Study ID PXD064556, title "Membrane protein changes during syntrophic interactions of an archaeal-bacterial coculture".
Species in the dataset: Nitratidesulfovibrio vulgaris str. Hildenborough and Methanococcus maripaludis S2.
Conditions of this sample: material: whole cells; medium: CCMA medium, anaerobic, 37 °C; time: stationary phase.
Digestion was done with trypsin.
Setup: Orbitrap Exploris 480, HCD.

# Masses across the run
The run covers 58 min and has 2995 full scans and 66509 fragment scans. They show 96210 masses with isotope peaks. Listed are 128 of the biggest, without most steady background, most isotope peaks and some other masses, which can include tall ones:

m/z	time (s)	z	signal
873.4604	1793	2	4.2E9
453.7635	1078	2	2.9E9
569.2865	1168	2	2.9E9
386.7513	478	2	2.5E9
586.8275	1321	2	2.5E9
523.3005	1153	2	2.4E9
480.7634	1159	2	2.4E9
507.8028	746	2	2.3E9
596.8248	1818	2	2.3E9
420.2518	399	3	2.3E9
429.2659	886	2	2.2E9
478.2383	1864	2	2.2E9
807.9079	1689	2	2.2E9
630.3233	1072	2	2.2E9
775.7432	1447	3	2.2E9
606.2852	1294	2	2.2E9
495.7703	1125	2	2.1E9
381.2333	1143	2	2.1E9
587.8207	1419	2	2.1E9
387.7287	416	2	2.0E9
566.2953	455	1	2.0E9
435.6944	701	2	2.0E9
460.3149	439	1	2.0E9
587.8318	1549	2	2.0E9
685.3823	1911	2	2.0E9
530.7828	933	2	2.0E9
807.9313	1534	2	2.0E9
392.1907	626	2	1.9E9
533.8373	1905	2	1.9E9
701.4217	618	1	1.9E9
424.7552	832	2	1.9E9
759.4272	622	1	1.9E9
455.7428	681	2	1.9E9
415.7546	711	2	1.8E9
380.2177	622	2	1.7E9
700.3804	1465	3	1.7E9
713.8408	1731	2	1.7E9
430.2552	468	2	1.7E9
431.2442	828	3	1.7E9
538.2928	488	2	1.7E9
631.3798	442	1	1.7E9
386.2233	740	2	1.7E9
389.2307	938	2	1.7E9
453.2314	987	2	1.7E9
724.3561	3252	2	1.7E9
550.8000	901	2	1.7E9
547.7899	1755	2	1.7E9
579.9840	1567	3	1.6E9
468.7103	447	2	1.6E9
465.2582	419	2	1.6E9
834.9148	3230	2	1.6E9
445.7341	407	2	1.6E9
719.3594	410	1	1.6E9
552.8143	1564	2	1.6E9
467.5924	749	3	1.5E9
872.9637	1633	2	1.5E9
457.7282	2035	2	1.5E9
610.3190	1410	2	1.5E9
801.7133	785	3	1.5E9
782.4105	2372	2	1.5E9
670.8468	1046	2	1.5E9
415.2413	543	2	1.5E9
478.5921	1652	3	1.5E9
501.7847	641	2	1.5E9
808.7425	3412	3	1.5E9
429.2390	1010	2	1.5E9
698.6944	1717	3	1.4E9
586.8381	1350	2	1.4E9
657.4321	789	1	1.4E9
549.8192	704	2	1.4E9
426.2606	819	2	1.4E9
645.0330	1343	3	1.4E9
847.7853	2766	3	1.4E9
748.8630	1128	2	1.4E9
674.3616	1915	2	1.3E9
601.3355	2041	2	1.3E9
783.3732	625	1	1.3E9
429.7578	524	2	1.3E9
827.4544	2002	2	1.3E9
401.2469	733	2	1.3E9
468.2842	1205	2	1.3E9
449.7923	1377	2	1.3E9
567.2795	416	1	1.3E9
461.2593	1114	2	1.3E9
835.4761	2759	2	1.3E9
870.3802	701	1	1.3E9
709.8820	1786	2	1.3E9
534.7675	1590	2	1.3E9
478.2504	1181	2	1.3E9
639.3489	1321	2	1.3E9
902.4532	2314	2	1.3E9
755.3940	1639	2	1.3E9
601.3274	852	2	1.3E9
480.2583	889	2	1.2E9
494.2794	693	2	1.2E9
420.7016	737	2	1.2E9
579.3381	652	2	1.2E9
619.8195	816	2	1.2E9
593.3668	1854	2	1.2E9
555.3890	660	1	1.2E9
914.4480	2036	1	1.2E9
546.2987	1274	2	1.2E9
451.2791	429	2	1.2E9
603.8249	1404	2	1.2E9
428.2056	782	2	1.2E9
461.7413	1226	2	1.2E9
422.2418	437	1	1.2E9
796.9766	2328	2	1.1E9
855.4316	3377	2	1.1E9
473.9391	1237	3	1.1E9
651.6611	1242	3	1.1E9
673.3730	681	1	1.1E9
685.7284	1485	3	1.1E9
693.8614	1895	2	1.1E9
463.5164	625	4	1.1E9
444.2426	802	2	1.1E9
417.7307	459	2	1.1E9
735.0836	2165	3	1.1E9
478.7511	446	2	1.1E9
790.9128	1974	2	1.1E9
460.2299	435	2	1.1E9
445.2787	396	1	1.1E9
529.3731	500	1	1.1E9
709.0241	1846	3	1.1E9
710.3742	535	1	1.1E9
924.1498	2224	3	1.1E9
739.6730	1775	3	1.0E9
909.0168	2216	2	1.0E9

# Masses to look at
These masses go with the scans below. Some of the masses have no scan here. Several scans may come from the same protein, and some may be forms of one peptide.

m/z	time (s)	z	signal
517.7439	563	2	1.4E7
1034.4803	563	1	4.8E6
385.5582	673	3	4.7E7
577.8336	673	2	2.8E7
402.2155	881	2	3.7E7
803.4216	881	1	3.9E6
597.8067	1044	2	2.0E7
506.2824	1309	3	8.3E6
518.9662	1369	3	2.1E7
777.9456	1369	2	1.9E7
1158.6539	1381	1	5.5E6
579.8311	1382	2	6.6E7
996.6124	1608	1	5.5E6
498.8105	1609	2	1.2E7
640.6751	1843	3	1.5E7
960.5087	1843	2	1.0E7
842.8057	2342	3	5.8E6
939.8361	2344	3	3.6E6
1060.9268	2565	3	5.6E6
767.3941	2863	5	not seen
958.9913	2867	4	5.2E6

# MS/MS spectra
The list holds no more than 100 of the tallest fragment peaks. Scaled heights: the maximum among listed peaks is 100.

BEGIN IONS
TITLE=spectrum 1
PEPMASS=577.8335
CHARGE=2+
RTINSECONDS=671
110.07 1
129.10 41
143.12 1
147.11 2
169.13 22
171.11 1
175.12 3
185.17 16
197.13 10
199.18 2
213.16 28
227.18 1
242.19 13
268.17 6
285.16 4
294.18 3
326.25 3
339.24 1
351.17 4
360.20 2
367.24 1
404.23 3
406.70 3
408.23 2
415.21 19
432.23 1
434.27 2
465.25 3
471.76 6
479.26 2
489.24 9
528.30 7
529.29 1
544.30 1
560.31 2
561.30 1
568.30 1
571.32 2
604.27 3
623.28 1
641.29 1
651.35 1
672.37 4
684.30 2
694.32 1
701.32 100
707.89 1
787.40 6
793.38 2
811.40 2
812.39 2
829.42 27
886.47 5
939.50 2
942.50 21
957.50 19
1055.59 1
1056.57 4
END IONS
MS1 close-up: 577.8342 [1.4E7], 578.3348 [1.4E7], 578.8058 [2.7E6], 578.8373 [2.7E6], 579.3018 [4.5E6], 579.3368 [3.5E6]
Call: VLIKPDENAR, 99%
From: 3-dehydroquinate synthase (aroB', Q6M1B0, Methanococcus maripaludis)
Identified fragments:
* 175.12 = y1
* 360.20 = y3
* 489.24 = y4
* 604.27 = y5
* 701.32 = y6
* 351.17 = y6²⁺
* 829.42 = y7
* 415.21 = y7²⁺
* 942.50 = y8
* 471.76 = y8²⁺
* 1055.59 = y9
* 528.30 = y9²⁺
* 213.16 = b2
* 326.25 = b3
* 684.30 = y6-NH3
* 812.39 = y7-NH3
* 406.70 = y7-NH3²⁺
* 185.17 = a2
* 199.18 = int(LI-CO)
* 227.18 = int(LI)
* 242.19 = int(IK)
* 339.24 = int(IKP)

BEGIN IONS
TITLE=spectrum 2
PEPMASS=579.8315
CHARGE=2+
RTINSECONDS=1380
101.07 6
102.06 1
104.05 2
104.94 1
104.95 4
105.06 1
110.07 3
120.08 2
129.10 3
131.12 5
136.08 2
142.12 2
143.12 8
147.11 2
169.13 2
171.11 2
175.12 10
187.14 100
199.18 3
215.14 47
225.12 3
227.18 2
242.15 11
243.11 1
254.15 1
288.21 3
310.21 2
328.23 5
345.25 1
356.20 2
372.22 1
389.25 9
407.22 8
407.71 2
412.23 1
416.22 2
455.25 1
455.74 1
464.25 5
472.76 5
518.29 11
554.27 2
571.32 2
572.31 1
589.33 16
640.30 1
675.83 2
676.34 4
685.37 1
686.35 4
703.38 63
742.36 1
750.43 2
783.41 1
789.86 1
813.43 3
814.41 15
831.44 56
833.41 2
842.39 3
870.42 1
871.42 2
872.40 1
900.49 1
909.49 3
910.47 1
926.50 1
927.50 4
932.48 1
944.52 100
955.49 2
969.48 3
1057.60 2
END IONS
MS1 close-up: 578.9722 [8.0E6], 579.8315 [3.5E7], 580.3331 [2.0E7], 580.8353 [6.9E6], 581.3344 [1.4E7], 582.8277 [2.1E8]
Call: TILQNAETIR, 99%
From: 3-dehydroquinate synthase (aroB', Q6M1B0, Methanococcus maripaludis)
Identified fragments:
* 175.12 = y1
* 288.21 = y2
* 389.25 = y3
* 518.29 = y4
* 589.33 = y5
* 703.38 = y6
* 831.44 = y7
* 416.22 = y7²⁺
* 944.52 = y8
* 472.76 = y8²⁺
* 1057.60 = y9
* 215.14 = b2
* 328.23 = b3
* 372.22 = y3-NH3
* 572.31 = y5-NH3
* 685.37 = y6-H2O
* 686.35 = y6-NH3
* 813.43 = y7-H2O
* 814.41 = y7-NH3
* 407.22 = y7-H2O²⁺
* 407.71 = y7-NH3²⁺
* 926.50 = y8-H2O
* 927.50 = y8-NH3
* 464.25 = y8-NH3²⁺
* 310.21 = b3-H2O
* 187.14 = a2
* 571.32 = prec-NH3²⁺
* 199.18 = int(IL-CO)
* 227.18 = int(IL)
* 242.15 = int(LQ)
* 243.11 = int(QN)
* 356.20 = int(LQN)
* 101.07 = immonium Q
* 102.06 = immonium E

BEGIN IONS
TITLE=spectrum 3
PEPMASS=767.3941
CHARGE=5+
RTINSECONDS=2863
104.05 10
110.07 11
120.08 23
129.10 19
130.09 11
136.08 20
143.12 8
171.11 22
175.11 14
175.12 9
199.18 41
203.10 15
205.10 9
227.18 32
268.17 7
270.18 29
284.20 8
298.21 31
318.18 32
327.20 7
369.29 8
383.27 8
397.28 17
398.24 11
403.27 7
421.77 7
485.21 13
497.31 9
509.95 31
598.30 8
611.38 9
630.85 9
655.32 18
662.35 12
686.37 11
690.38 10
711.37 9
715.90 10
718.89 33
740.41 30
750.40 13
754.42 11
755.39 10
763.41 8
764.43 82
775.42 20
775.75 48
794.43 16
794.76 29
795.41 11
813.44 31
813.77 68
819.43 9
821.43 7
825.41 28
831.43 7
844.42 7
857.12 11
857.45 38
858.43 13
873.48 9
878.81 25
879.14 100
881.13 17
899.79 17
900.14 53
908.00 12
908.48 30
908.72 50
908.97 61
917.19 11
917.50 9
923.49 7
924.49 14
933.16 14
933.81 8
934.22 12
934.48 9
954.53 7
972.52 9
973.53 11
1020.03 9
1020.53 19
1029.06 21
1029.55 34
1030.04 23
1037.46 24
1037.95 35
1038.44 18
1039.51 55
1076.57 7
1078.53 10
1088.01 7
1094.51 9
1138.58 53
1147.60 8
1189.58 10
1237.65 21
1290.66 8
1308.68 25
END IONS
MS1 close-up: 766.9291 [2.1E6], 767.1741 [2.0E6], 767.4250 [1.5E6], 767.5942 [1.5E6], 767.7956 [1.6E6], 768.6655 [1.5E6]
Call: TTGNDLEERMESVKDALESSIPGIIAEKEEISSVR, 90%
From: 3-dehydroquinate synthase (aroB', Q6M1B0, Methanococcus maripaludis)
Identified fragments:
* 175.12 = y1
* 690.38 = y6
* 819.43 = y7
* 1076.57 = y9
* 1147.60 = y10
* 630.85 = y11²⁺
* 715.90 = y13²⁺
* 764.43 = y14²⁺
* 509.95 = y14³⁺
* 908.00 = y17²⁺
* 972.52 = y18²⁺
* 1029.06 = y19²⁺
* 203.10 = b2
* 858.43 = b24³⁺
* 1088.01 = b20-H2O²⁺
* 175.11 = a2
* 104.05 = immonium M

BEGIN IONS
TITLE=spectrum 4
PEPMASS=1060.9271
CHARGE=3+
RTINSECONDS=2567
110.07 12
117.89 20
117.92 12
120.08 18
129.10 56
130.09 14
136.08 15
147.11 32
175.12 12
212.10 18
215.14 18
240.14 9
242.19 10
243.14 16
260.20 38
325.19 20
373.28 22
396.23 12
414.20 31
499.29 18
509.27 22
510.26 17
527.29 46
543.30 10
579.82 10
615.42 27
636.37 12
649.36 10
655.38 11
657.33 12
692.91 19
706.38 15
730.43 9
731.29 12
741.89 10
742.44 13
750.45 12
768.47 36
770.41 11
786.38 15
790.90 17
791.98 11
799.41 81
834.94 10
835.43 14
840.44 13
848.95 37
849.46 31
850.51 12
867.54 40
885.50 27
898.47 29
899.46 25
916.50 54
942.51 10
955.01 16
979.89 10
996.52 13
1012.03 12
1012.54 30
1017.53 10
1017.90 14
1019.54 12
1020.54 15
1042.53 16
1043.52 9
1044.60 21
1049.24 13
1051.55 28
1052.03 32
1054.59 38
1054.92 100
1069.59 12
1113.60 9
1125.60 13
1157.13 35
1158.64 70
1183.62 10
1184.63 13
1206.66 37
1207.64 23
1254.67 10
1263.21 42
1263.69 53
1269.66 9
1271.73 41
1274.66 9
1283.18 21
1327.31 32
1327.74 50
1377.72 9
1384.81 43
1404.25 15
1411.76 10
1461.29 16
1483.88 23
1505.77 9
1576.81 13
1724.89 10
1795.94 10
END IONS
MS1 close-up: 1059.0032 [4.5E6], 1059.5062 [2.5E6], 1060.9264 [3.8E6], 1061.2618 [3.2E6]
Call: ELGNIKIVSDNLDADVVLINKGEDLEILK selected as M+1, 99%
From: 3-dehydroquinate synthase (aroB', Q6M1B0, Methanococcus maripaludis)
Identified fragments:
* 147.11 = y1
* 260.20 = y2
* 373.28 = y3
* 615.42 = y5
* 730.43 = y6
* 916.50 = y8
* 1044.60 = y9
* 1158.64 = y10
* 579.82 = y10²⁺
* 1271.73 = y11
* 636.37 = y11²⁺
* 1384.81 = y12
* 692.91 = y12²⁺
* 1483.88 = y13
* 742.44 = y13²⁺
* 791.98 = y14²⁺
* 942.51 = y17²⁺
* 1113.60 = y20²⁺
* 1157.13 = y21²⁺
* 1206.66 = y22²⁺
* 1263.21 = y23²⁺
* 979.89 = y27³⁺
* 243.14 = b2
* 414.20 = b4
* 527.29 = b5
* 655.38 = b6
* 768.47 = b7
* 867.54 = b8
* 1069.59 = b10
* 1183.62 = b11
* 1411.76 = b13
* 706.38 = b13²⁺
* 741.89 = b14²⁺
* 799.41 = b15²⁺
* 848.95 = b16²⁺
* 1795.94 = b17
* 898.47 = b17²⁺
* 955.01 = b18²⁺
* 1283.18 = b24²⁺
* 1404.25 = b26²⁺
* 129.10 = y1-H2O
* 130.09 = y1-NH3
* 242.19 = y2-H2O
* 509.27 = b5-H2O
* 510.26 = b5-NH3
* 750.45 = b7-H2O
* 850.51 = b8-NH3
* 790.90 = b15-NH3²⁺
* 840.44 = b16-NH3²⁺
* 1274.66 = b24-NH3²⁺
* 215.14 = a2
* 499.29 = a5
* 1054.59 = prec-H2O³⁺
* 1054.92 = prec-NH3³⁺
* 1184.63 = b11 M+1

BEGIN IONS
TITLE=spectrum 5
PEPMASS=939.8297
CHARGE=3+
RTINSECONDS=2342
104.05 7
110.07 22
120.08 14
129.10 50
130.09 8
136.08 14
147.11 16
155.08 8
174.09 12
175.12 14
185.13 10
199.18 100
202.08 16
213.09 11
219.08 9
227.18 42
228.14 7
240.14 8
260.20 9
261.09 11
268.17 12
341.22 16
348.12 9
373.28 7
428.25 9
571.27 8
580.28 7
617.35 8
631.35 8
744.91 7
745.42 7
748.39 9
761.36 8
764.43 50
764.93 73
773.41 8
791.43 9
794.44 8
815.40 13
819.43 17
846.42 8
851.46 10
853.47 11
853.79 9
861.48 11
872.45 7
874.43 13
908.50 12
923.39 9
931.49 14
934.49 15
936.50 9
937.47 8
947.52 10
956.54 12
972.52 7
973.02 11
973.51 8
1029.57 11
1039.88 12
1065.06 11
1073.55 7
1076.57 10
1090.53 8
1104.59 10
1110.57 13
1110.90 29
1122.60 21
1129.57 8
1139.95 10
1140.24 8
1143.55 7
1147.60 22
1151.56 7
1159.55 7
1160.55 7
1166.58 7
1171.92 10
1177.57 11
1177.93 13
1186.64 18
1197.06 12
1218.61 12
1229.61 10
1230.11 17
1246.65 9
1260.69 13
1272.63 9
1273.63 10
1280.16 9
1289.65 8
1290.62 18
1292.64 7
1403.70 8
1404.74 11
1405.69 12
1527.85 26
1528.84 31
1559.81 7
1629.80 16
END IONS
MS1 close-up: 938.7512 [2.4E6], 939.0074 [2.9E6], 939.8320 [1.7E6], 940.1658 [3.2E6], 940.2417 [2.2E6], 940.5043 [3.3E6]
Compared with scan 3, this peptide measures about 1015.47 Da lighter. The peaks in common include scan 3's y1, y7, y9, y10, y14²⁺ and y18²⁺.
Call: MESVKDALESSIPGIIAEKEEISSVR, 90%
From: 3-dehydroquinate synthase (aroB', Q6M1B0, Methanococcus maripaludis)
Identified fragments:
* 175.12 = y1
* 819.43 = y7
* 947.52 = y8
* 1076.57 = y9
* 1147.60 = y10
* 1260.69 = y11
* 1527.85 = y14
* 764.43 = y14²⁺
* 972.52 = y18²⁺
* 261.09 = b2
* 348.12 = b3
* 761.36 = b7
* 874.43 = b8
* 1090.53 = b10
* 1290.62 = b12
* 1272.63 = b24²⁺
* 1129.57 = y10-H2O
* 1159.55 = b11-H2O
* 580.28 = b11-H2O²⁺
* 1273.63 = b12-NH3
* 104.05 = immonium M
* 764.93 = y14²⁺ M+1
* 973.02 = y18²⁺ M+1
* 1160.55 = b11-H2O M+1
* 1528.84 = y14 M+1

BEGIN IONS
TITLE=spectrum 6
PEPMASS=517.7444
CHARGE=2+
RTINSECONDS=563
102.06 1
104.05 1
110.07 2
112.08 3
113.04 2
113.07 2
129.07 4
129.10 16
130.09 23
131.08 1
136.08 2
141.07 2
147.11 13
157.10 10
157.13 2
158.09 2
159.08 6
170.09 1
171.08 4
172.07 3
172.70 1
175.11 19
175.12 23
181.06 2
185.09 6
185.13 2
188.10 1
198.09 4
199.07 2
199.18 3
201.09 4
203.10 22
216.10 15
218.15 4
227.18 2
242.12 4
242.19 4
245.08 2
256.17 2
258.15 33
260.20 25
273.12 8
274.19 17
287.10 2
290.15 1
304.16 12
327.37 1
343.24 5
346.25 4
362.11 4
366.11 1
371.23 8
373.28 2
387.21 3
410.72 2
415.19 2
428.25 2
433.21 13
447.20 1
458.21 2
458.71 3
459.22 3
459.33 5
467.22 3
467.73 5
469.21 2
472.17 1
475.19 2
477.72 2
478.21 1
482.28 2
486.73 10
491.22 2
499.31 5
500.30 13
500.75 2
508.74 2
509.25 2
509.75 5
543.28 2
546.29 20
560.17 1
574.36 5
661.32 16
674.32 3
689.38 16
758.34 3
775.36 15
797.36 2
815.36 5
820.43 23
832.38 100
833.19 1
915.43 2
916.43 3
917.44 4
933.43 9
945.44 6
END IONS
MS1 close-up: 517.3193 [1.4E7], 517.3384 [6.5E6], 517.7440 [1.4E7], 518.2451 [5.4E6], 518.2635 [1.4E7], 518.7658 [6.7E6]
Call: TTGNDLEER, 99%
From: 3-dehydroquinate synthase (aroB', Q6M1B0, Methanococcus maripaludis)
Identified fragments:
* 175.12 = y1
* 304.16 = y2
* 433.21 = y3
* 546.29 = y4
* 661.32 = y5
* 775.36 = y6
* 832.38 = y7
* 933.43 = y8
* 467.22 = y8²⁺
* 203.10 = b2
* 158.09 = y1-NH3
* 415.19 = y3-H2O
* 815.36 = y7-NH3
* 915.43 = y8-H2O
* 458.21 = y8-H2O²⁺
* 185.09 = b2-H2O
* 242.12 = b3-H2O
* 472.17 = b5-NH3
* 175.11 = a2
* 508.74 = prec-H2O²⁺
* 131.08 = int(TG-CO)
* 141.07 = int(TG-H2O)
* 159.08 = int(TG)
* 172.07 = int(GN)
* 273.12 = int(TGN)
* 287.10 = int(GND)
* 102.06 = immonium E
Likely co-fragmented peptide: TNMDDIKAK (2+, m/z 518.27): y1 147.11, b2 216.10, y2 218.15, y3 346.25, y4 459.33, y5 574.36, y6 689.38, y7 820.43

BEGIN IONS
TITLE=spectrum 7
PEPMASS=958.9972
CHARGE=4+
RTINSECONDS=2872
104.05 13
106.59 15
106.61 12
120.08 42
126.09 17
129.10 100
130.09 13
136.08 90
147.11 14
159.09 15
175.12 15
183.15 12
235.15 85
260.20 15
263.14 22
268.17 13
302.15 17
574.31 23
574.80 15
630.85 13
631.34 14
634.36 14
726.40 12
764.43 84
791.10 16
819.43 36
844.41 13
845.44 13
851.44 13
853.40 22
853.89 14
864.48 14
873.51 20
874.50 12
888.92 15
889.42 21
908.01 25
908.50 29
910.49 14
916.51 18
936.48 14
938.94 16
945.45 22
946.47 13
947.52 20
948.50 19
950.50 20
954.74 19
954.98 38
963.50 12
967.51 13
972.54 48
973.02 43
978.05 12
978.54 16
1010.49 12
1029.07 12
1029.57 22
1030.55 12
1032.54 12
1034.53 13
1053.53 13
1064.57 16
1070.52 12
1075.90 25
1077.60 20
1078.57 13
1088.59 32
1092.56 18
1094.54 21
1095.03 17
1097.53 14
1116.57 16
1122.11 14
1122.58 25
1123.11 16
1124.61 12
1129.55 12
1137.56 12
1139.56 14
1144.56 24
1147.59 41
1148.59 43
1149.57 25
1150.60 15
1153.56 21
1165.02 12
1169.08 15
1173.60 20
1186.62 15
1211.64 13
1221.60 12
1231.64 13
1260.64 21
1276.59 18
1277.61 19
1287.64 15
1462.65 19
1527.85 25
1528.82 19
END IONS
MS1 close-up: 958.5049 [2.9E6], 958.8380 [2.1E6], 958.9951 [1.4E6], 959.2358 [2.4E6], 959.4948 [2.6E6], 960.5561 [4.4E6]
The same neutral mass as scan 3, at another charge and at about the same time. Shared peaks include scan 3's y1, y7, y10, y11²⁺, y14²⁺, y17²⁺, y18²⁺ and y19²⁺.
Call: TTGNDLEERMESVKDALESSIPGIIAEKEEISSVR, 90%
From: 3-dehydroquinate synthase (aroB', Q6M1B0, Methanococcus maripaludis)
Identified fragments:
* 175.12 = y1
* 819.43 = y7
* 947.52 = y8
* 1147.59 = y10
* 574.31 = y10²⁺
* 630.85 = y11²⁺
* 1527.85 = y14
* 764.43 = y14²⁺
* 864.48 = y16²⁺
* 908.01 = y17²⁺
* 972.54 = y18²⁺
* 1029.07 = y19²⁺
* 1064.57 = y20²⁺
* 1122.11 = y21²⁺
* 791.10 = y22³⁺
* 1462.65 = b13
* 853.40 = b15²⁺
* 888.92 = b16²⁺
* 945.45 = b17²⁺
* 1153.56 = b21²⁺
* 1144.56 = b21-H2O²⁺
* 1221.60 = b23-H2O²⁺
* 954.74 = prec-NH3⁴⁺
* 268.17 = int(IPG)
* 104.05 = immonium M
* 889.42 = b16²⁺ M+1
* 954.98 = prec-NH3⁴⁺ M+1
* 1029.57 = y19²⁺ M+1
* 1148.59 = y10 M+1

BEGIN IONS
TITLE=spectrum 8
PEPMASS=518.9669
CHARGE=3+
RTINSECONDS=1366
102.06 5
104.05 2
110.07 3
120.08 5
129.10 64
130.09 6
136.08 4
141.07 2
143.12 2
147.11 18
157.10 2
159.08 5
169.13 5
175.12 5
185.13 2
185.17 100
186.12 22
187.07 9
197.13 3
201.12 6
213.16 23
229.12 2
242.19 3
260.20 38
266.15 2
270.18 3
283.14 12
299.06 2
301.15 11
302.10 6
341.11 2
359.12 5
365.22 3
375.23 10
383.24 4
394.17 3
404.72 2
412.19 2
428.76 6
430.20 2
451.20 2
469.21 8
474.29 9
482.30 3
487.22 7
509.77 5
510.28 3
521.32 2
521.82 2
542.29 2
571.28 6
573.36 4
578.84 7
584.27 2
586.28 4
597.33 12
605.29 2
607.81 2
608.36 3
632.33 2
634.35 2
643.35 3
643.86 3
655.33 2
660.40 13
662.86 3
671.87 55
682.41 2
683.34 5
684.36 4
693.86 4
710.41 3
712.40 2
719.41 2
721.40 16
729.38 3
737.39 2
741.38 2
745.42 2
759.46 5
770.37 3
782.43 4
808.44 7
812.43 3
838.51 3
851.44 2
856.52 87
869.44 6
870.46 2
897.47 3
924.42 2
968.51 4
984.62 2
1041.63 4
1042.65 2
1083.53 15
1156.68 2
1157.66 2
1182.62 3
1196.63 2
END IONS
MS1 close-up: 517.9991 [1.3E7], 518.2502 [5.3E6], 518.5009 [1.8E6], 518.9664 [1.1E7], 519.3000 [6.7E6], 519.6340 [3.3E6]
Call: LVGEDGKPVSVVDLK, 99%
From: 3-dehydroquinate synthase (aroB', Q6M1B0, Methanococcus maripaludis)
Identified fragments:
* 147.11 = y1
* 260.20 = y2
* 375.23 = y3
* 474.29 = y4
* 573.36 = y5
* 660.40 = y6
* 759.46 = y7
* 856.52 = y8
* 428.76 = y8²⁺
* 984.62 = y9
* 1041.63 = y10
* 521.32 = y10²⁺
* 578.84 = y11²⁺
* 643.35 = y12²⁺
* 671.87 = y13²⁺
* 721.40 = y14²⁺
* 213.16 = b2
* 270.18 = b3
* 129.10 = y1-H2O
* 130.09 = y1-NH3
* 838.51 = y8-H2O
* 634.35 = y12-H2O²⁺
* 662.86 = y13-H2O²⁺
* 712.40 = y14-H2O²⁺
* 185.17 = a2
* 242.19 = a3
* 157.10 = int(VG)
* 159.08 = int(GE-CO)
* 169.13 = int(PV-CO)
* 186.12 = int(GK)
* 187.07 = int(GE)
* 197.13 = int(PV)
* 201.12 = int(DL-CO)
* 229.12 = int(DL)
* 301.15 = int(DGK)
* 302.10 = int(GED)
* 359.12 = int(GEDG)
* 430.20 = int(EDGK)
* 482.30 = int(PVSVV)
* 597.33 = int(PVSVVD)
* 102.06 = immonium E
* 521.82 = y10²⁺ M+1
* 643.86 = y12²⁺ M+1

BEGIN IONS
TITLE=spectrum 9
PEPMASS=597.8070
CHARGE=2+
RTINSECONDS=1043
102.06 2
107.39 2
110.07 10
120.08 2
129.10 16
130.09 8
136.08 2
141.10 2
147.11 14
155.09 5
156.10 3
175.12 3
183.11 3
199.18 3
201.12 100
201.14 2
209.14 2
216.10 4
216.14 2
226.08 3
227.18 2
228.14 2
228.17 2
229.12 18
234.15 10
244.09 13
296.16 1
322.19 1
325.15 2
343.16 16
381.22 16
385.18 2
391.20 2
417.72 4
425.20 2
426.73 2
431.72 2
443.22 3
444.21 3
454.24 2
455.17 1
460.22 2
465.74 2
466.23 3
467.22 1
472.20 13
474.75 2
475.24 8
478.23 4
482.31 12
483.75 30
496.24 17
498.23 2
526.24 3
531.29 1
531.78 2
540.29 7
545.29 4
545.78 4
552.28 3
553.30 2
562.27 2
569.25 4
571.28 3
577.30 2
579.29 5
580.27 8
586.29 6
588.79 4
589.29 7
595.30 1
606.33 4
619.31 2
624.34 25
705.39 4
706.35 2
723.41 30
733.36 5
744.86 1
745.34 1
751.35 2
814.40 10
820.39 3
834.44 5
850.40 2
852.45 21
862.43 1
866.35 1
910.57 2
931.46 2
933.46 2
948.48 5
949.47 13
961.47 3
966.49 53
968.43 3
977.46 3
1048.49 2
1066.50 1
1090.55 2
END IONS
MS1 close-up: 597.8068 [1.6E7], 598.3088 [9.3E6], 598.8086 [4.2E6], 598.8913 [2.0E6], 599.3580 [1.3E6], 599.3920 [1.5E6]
Call: DINEVKDFSK, 99%
From: 3-dehydroquinate synthase (aroB', Q6M1B0, Methanococcus maripaludis)
Identified fragments:
* 147.11 = y1
* 234.15 = y2
* 381.22 = y3
* 496.24 = y4
* 624.34 = y5
* 723.41 = y6
* 852.45 = y7
* 426.73 = y7²⁺
* 966.49 = y8
* 483.75 = y8²⁺
* 540.29 = y9²⁺
* 229.12 = b2
* 343.16 = b3
* 472.20 = b4
* 571.28 = b5
* 814.40 = b7
* 961.47 = b8
* 129.10 = y1-H2O
* 130.09 = y1-NH3
* 216.14 = y2-H2O
* 478.23 = y4-H2O
* 606.33 = y5-H2O
* 834.44 = y7-H2O
* 417.72 = y7-H2O²⁺
* 948.48 = y8-H2O
* 949.47 = y8-NH3
* 474.75 = y8-H2O²⁺
* 475.24 = y8-NH3²⁺
* 531.29 = y9-H2O²⁺
* 531.78 = y9-NH3²⁺
* 325.15 = b3-H2O
* 201.12 = a2
* 444.21 = a4
* 589.29 = prec-NH3²⁺
* 216.10 = int(NE-CO)
* 226.08 = int(NE-H2O)
* 228.14 = int(IN)
* 228.17 = int(VK)
* 244.09 = int(NE)
* 391.20 = int(KDF)
* 102.06 = immonium E
* 120.08 = immonium F

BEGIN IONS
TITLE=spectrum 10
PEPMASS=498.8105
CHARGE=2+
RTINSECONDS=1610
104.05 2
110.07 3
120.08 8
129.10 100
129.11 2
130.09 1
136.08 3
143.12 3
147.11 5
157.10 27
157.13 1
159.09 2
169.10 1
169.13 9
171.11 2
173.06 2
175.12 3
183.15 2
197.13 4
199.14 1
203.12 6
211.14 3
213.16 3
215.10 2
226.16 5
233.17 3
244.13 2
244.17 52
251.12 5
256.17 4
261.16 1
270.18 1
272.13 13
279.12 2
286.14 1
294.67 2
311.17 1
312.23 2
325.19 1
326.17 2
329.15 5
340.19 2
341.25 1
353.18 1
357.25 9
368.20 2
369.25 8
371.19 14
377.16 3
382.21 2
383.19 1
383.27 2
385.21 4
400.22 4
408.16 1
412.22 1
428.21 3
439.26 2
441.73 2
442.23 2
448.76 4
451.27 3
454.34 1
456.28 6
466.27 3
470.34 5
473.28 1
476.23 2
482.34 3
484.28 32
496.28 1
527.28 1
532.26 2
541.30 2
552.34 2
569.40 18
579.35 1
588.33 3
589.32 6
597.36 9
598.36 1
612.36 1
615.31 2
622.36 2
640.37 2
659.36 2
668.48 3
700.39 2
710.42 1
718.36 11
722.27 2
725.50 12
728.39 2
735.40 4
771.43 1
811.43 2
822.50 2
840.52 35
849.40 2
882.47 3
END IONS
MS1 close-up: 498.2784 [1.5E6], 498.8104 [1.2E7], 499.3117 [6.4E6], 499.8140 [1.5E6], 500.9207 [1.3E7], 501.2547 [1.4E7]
Call: GVDGVVLIPK, 99%
From: 3-dehydroquinate synthase (aroB', Q6M1B0, Methanococcus maripaludis)
Identified fragments:
* 147.11 = y1
* 244.17 = y2
* 357.25 = y3
* 470.34 = y4
* 569.40 = y5
* 668.48 = y6
* 725.50 = y7
* 840.52 = y8
* 157.10 = b2
* 272.13 = b3
* 329.15 = b4
* 428.21 = b5
* 527.28 = b6
* 640.37 = b7
* 130.09 = y1-NH3
* 226.16 = y2-H2O
* 622.36 = b7-H2O
* 129.10 = a2
* 244.13 = a3
* 400.22 = a5
* 173.06 = int(DG)
* 183.15 = int(IP-CO)
* 199.14 = int(VV)
* 211.14 = int(IP)
* 213.16 = int(VL)
* 215.10 = int(VD)
* 256.17 = int(GVV)
* 312.23 = int(VVL)
* 369.25 = int(GVVL)
* 371.19 = int(VDGV)

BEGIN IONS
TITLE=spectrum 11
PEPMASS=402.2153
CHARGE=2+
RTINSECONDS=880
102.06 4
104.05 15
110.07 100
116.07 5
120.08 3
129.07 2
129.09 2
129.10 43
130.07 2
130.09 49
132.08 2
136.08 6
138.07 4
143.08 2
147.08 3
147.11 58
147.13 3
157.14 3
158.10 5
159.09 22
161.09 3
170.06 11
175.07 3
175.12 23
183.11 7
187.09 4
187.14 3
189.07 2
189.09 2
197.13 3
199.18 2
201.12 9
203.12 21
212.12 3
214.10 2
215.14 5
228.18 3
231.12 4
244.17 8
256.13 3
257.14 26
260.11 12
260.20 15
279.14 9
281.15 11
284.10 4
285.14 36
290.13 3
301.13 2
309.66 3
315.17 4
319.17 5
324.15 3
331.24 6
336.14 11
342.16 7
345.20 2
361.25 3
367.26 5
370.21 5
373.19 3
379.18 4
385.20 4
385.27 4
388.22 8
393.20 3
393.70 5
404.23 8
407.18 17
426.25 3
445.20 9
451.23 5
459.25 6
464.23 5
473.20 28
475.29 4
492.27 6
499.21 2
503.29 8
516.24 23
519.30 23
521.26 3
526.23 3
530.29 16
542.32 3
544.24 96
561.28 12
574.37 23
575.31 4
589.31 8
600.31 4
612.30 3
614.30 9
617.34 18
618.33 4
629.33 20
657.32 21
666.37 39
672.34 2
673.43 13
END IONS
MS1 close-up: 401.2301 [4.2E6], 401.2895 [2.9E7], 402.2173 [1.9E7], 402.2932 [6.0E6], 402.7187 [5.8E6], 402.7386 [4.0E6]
Call: HFGMAIK, 90%
From: 3-dehydroquinate synthase (aroB', Q6M1B0, Methanococcus maripaludis)
Identified fragments:
* 147.11 = y1
* 260.20 = y2
* 331.24 = y3
* 519.30 = y5
* 666.37 = y6
* 285.14 = b2
* 342.16 = b3
* 473.20 = b4
* 544.24 = b5
* 657.32 = b6
* 129.10 = y1-H2O
* 130.09 = y1-NH3
* 324.15 = b3-H2O
* 526.23 = b5-H2O
* 257.14 = a2
* 445.20 = a4
* 516.24 = a5
* 629.33 = a6
* 393.70 = prec-NH3²⁺
* 189.07 = int(GM)
* 260.11 = int(GMA)
* 336.14 = int(FGM)
* 373.19 = int(GMAI)
* 407.18 = int(FGMA)
* 104.05 = immonium M
* 110.07 = immonium H
* 120.08 = immonium F

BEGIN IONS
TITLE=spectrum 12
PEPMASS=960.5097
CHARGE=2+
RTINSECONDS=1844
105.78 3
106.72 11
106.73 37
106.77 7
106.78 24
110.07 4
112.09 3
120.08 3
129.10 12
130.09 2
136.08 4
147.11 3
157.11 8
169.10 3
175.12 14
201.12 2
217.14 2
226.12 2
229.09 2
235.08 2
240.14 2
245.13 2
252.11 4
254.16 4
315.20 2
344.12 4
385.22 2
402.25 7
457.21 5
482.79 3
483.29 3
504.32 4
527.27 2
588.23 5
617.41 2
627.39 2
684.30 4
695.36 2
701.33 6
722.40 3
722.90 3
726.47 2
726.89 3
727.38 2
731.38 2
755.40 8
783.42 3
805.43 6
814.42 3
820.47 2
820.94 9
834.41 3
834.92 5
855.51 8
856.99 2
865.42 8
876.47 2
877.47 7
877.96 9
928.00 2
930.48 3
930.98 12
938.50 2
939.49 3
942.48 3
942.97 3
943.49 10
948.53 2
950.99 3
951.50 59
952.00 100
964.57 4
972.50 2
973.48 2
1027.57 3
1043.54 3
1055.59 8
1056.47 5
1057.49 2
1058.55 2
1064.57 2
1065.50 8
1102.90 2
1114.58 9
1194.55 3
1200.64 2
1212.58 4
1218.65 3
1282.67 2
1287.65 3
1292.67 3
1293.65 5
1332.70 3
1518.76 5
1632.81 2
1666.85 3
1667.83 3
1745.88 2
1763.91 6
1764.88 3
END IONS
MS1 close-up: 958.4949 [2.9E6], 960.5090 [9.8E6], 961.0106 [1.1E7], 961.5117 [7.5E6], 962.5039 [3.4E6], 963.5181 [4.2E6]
Call: RPLFLVEAEYNGENLR, 99%
From: 3-dehydroquinate synthase (aroB', Q6M1B0, Methanococcus maripaludis)
Identified fragments:
* 175.12 = y1
* 402.25 = y3
* 865.42 = y7
* 1065.50 = y9
* 1194.55 = y10
* 1666.85 = y14
* 1763.91 = y15
* 254.16 = b2
* 627.39 = b5
* 726.47 = b6
* 855.51 = b7
* 1055.59 = b9
* 1218.65 = b10
* 1332.70 = b11
* 695.36 = b12²⁺
* 1518.76 = b13
* 1632.81 = b14
* 1745.88 = b15
* 157.11 = y1-H2O
* 385.22 = y3-NH3
* 1200.64 = b10-H2O
* 951.50 = prec-H2O²⁺
* 952.00 = prec-NH3²⁺
* 112.09 = immonium R-NH3
* 120.08 = immonium F
* 136.08 = immonium Y

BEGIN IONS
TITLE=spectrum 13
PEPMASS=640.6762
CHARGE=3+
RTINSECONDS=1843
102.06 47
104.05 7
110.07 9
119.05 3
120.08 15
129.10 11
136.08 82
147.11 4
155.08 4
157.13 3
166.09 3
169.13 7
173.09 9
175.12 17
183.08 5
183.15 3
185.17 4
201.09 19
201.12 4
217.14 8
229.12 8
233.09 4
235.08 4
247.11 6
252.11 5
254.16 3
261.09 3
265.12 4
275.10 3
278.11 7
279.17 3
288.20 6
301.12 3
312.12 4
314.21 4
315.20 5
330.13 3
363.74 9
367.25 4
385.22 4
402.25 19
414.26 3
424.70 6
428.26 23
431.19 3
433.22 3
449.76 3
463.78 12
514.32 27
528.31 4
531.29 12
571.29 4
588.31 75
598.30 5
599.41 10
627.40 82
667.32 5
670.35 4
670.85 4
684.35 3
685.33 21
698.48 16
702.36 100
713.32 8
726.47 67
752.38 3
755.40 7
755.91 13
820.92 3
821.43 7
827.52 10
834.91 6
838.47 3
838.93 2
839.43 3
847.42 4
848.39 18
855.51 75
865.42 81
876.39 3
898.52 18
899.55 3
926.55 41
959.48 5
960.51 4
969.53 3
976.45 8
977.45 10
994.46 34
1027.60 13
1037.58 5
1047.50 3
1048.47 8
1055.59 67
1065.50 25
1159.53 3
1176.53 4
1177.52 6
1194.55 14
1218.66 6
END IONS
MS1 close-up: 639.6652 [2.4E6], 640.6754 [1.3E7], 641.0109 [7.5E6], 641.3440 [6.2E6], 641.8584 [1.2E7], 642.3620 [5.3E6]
Same neutral mass as scan 12, in a different charge state and at about the same time. Shared peaks include that scan's b7, b9, b10, y1, y3, y7, y9 and y10.
Call: RPLFLVEAEYNGENLR, 99%
From: 3-dehydroquinate synthase (aroB', Q6M1B0, Methanococcus maripaludis)
Identified fragments:
* 175.12 = y1
* 288.20 = y2
* 402.25 = y3
* 531.29 = y4
* 588.31 = y5
* 702.36 = y6
* 865.42 = y7
* 433.22 = y7²⁺
* 994.46 = y8
* 1065.50 = y9
* 1194.55 = y10
* 254.16 = b2
* 367.25 = b3
* 514.32 = b4
* 627.40 = b5
* 726.47 = b6
* 363.74 = b6²⁺
* 855.51 = b7
* 428.26 = b7²⁺
* 926.55 = b8
* 463.78 = b8²⁺
* 1055.59 = b9
* 1218.66 = b10
* 385.22 = y3-NH3
* 684.35 = y6-H2O
* 685.33 = y6-NH3
* 847.42 = y7-H2O
* 848.39 = y7-NH3
* 424.70 = y7-NH3²⁺
* 976.45 = y8-H2O
* 977.45 = y8-NH3
* 1048.47 = y9-NH3
* 1176.53 = y10-H2O
* 1177.52 = y10-NH3
* 1037.58 = b9-H2O
* 698.48 = a6
* 827.52 = a7
* 1027.60 = a9
* 960.51 = prec²⁺
* 173.09 = int(EA-CO)
* 183.08 = int(EA-H2O)
* 201.09 = int(EA)
* 201.12 = int(VE-CO)
* 229.12 = int(VE)
* 278.11 = int(YN)
* 301.12 = int(NGE)
* 312.12 = int(EAE-H2O)
* 330.13 = int(EAE)
* 102.06 = immonium E
* 120.08 = immonium F
* 136.08 = immonium Y

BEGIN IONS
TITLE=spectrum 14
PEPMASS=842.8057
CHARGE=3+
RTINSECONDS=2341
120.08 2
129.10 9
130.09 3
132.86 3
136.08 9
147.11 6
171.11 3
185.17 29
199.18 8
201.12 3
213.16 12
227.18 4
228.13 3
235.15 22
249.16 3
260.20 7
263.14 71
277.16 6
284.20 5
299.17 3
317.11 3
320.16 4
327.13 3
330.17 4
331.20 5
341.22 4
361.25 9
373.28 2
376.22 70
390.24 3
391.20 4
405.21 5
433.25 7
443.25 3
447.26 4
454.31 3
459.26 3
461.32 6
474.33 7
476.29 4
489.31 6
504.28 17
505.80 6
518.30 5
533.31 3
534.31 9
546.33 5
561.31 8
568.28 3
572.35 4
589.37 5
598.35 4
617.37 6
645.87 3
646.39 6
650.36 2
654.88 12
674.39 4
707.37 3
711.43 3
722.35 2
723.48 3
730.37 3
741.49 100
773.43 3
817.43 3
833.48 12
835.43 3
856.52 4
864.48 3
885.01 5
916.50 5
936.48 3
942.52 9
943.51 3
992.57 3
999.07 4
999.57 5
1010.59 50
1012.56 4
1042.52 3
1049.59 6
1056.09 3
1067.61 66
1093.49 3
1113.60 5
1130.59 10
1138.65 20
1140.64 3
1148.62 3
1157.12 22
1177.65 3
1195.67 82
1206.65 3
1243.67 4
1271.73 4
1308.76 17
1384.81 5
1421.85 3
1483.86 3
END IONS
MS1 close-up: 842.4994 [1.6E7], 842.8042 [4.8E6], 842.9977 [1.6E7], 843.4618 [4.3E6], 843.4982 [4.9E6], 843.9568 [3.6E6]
Call: IVSDNLDADVVLINKGEDLEILK selected as M+1, 90%
From: 3-dehydroquinate synthase (aroB', Q6M1B0, Methanococcus maripaludis)
Identified fragments:
* 147.11 = y1
* 260.20 = y2
* 373.28 = y3
* 916.50 = y8
* 1271.73 = y11
* 1384.81 = y12
* 885.01 = y16²⁺
* 942.52 = y17²⁺
* 999.07 = y18²⁺
* 1056.09 = y19²⁺
* 1113.60 = y20²⁺
* 1157.12 = y21²⁺
* 1206.65 = y22²⁺
* 213.16 = b2
* 129.10 = y1-H2O
* 130.09 = y1-NH3
* 1140.64 = y10-H2O
* 185.17 = a2
* 999.57 = y18²⁺ M+1

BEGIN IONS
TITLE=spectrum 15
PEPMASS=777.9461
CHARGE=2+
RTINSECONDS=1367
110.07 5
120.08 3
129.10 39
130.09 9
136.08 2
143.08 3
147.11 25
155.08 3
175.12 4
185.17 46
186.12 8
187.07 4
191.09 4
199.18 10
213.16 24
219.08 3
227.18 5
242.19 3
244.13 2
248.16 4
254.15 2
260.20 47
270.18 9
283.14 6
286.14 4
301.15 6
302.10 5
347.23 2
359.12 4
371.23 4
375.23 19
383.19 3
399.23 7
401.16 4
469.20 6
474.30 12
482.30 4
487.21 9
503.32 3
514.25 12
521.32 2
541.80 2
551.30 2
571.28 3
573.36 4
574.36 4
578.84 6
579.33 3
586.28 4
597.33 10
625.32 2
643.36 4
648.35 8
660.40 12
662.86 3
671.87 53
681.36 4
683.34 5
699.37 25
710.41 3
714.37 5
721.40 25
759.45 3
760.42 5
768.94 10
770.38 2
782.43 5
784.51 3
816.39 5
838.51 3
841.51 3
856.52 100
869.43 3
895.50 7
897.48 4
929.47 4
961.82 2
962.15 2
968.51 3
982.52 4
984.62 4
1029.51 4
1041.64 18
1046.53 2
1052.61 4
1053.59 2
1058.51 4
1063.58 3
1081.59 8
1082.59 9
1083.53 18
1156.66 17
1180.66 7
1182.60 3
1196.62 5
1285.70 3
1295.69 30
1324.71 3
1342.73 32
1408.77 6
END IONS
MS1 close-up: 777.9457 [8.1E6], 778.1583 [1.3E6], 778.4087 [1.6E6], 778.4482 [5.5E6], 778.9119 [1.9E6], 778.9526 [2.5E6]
The same neutral mass as scan 8, at another charge and at about the same time. Recurring here: scan 8's y8, y9, y10, y10²⁺, y11²⁺, y12²⁺, y13²⁺ and y14²⁺.
Call: LVGEDGKPVSVVDLK, 99%
From: 3-dehydroquinate synthase (aroB', Q6M1B0, Methanococcus maripaludis)
Identified fragments:
* 147.11 = y1
* 260.20 = y2
* 375.23 = y3
* 474.30 = y4
* 573.36 = y5
* 660.40 = y6
* 856.52 = y8
* 984.62 = y9
* 1041.64 = y10
* 521.32 = y10²⁺
* 1156.66 = y11
* 578.84 = y11²⁺
* 1285.70 = y12
* 643.36 = y12²⁺
* 1342.73 = y13
* 671.87 = y13²⁺
* 721.40 = y14²⁺
* 213.16 = b2
* 270.18 = b3
* 399.23 = b4
* 514.25 = b5
* 571.28 = b6
* 699.37 = b7
* 982.52 = b10
* 1081.59 = b11
* 1180.66 = b12
* 1295.69 = b13
* 648.35 = b13²⁺
* 1408.77 = b14
* 129.10 = y1-H2O
* 130.09 = y1-NH3
* 371.23 = y7-H2O²⁺
* 838.51 = y8-H2O
* 1324.71 = y13-H2O
* 662.86 = y13-H2O²⁺
* 681.36 = b7-H2O
* 1063.58 = b11-H2O
* 185.17 = a2
* 242.19 = a3
* 1053.59 = a11
* 768.94 = prec-H2O²⁺
* 186.12 = int(GK)
* 187.07 = int(GE)
* 286.14 = int(VGE)
* 301.15 = int(DGK)
* 302.10 = int(GED)
* 359.12 = int(GEDG)
* 482.30 = int(PVSVV)
* 597.33 = int(PVSVVD)
* 1082.59 = b11 M+1

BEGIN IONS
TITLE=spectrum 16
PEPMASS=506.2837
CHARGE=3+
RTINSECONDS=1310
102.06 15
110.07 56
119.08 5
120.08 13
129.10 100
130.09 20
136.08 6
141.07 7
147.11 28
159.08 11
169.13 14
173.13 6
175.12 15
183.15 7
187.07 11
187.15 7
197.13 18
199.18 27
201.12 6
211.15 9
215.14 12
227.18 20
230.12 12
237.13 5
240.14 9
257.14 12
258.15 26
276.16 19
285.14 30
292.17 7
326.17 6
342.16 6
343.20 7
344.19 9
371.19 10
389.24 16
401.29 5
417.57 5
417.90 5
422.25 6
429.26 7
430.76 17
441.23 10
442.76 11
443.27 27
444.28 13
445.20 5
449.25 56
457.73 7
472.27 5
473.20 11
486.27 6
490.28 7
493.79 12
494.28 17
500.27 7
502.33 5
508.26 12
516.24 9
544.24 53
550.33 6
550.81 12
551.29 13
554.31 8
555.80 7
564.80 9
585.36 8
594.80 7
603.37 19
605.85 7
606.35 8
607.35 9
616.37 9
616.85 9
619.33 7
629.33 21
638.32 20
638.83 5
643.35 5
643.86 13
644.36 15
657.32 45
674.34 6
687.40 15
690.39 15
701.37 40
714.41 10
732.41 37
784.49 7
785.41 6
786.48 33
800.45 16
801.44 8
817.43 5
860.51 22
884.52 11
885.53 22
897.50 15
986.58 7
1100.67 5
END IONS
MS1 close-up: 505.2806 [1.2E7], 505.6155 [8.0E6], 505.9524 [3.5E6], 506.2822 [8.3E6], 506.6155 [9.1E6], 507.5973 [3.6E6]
Relative to scan 11, this peptide measures about 713.41 Da heavier. Recurring here: scan 11's b2, b3, b4, b5, b6 and y1.
Call: HFGMAIKETIIEK, 99%
From: 3-dehydroquinate synthase (aroB', Q6M1B0, Methanococcus maripaludis)
Identified fragments:
* 147.11 = y1
* 276.16 = y2
* 389.24 = y3
* 502.33 = y4
* 603.37 = y5
* 732.41 = y6
* 860.51 = y7
* 430.76 = y7²⁺
* 616.85 = y11²⁺
* 690.39 = y12²⁺
* 285.14 = b2
* 342.16 = b3
* 473.20 = b4
* 544.24 = b5
* 657.32 = b6
* 785.41 = b7
* 457.73 = b8²⁺
* 508.26 = b9²⁺
* 564.80 = b10²⁺
* 129.10 = y1-H2O
* 130.09 = y1-NH3
* 258.15 = y2-H2O
* 585.36 = y5-H2O
* 714.41 = y6-H2O
* 422.25 = y7-NH3²⁺
* 555.80 = b10-H2O²⁺
* 257.14 = a2
* 445.20 = a4
* 516.24 = a5
* 629.33 = a6
* 500.27 = prec-H2O³⁺
* 102.06 = immonium E
* 110.07 = immonium H
* 120.08 = immonium F
Likely co-fragmented peptide: SKGNVVDPTEMIAR (3+, m/z 506.27): y1 175.12, b5 486.27, y4 490.28, y5 619.33, y7 817.43

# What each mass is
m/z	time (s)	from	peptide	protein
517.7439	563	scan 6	TTGNDLEER	aroB'
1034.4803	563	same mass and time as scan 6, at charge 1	TTGNDLEER	aroB'
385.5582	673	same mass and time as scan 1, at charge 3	VLIKPDENAR	aroB'
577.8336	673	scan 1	VLIKPDENAR	aroB'
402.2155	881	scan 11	HFGMAIK	aroB'
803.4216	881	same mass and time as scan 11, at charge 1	HFGMAIK	aroB'
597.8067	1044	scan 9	DINEVKDFSK	aroB'
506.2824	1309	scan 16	HFGMAIKETIIEK	aroB'
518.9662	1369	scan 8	LVGEDGKPVSVVDLK	aroB'
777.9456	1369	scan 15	LVGEDGKPVSVVDLK	aroB'
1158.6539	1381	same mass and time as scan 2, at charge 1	TILQNAETIR	aroB'
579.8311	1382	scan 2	TILQNAETIR	aroB'
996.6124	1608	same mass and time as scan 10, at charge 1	GVDGVVLIPK	aroB'
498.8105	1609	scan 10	GVDGVVLIPK	aroB'
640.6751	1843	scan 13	RPLFLVEAEYNGENLR	aroB'
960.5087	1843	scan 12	RPLFLVEAEYNGENLR	aroB'
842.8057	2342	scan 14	IVSDNLDADVVLINKGEDLEILK selected as M+1	aroB'
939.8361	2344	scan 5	MESVKDALESSIPGIIAEKEEISSVR	aroB'
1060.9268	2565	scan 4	ELGNIKIVSDNLDADVVLINKGEDLEILK selected as M+1	aroB'
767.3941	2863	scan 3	TTGNDLEERMESVKDALESSIPGIIAEKEEISSVR	aroB'
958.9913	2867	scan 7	TTGNDLEERMESVKDALESSIPGIIAEKEEISSVR	aroB'

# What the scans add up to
- Scans 1, 2, 3, 4, 5, 6, 7, 8, 9, 10, 11, 12, 13, 14, 15 and 16: 13 peptides of 3-dehydroquinate synthase (aroB', Q6M1B0, Methanococcus maripaludis). These scans cover residues 8-71, 153-172, 294-334 and 339-361 of its 361 residues.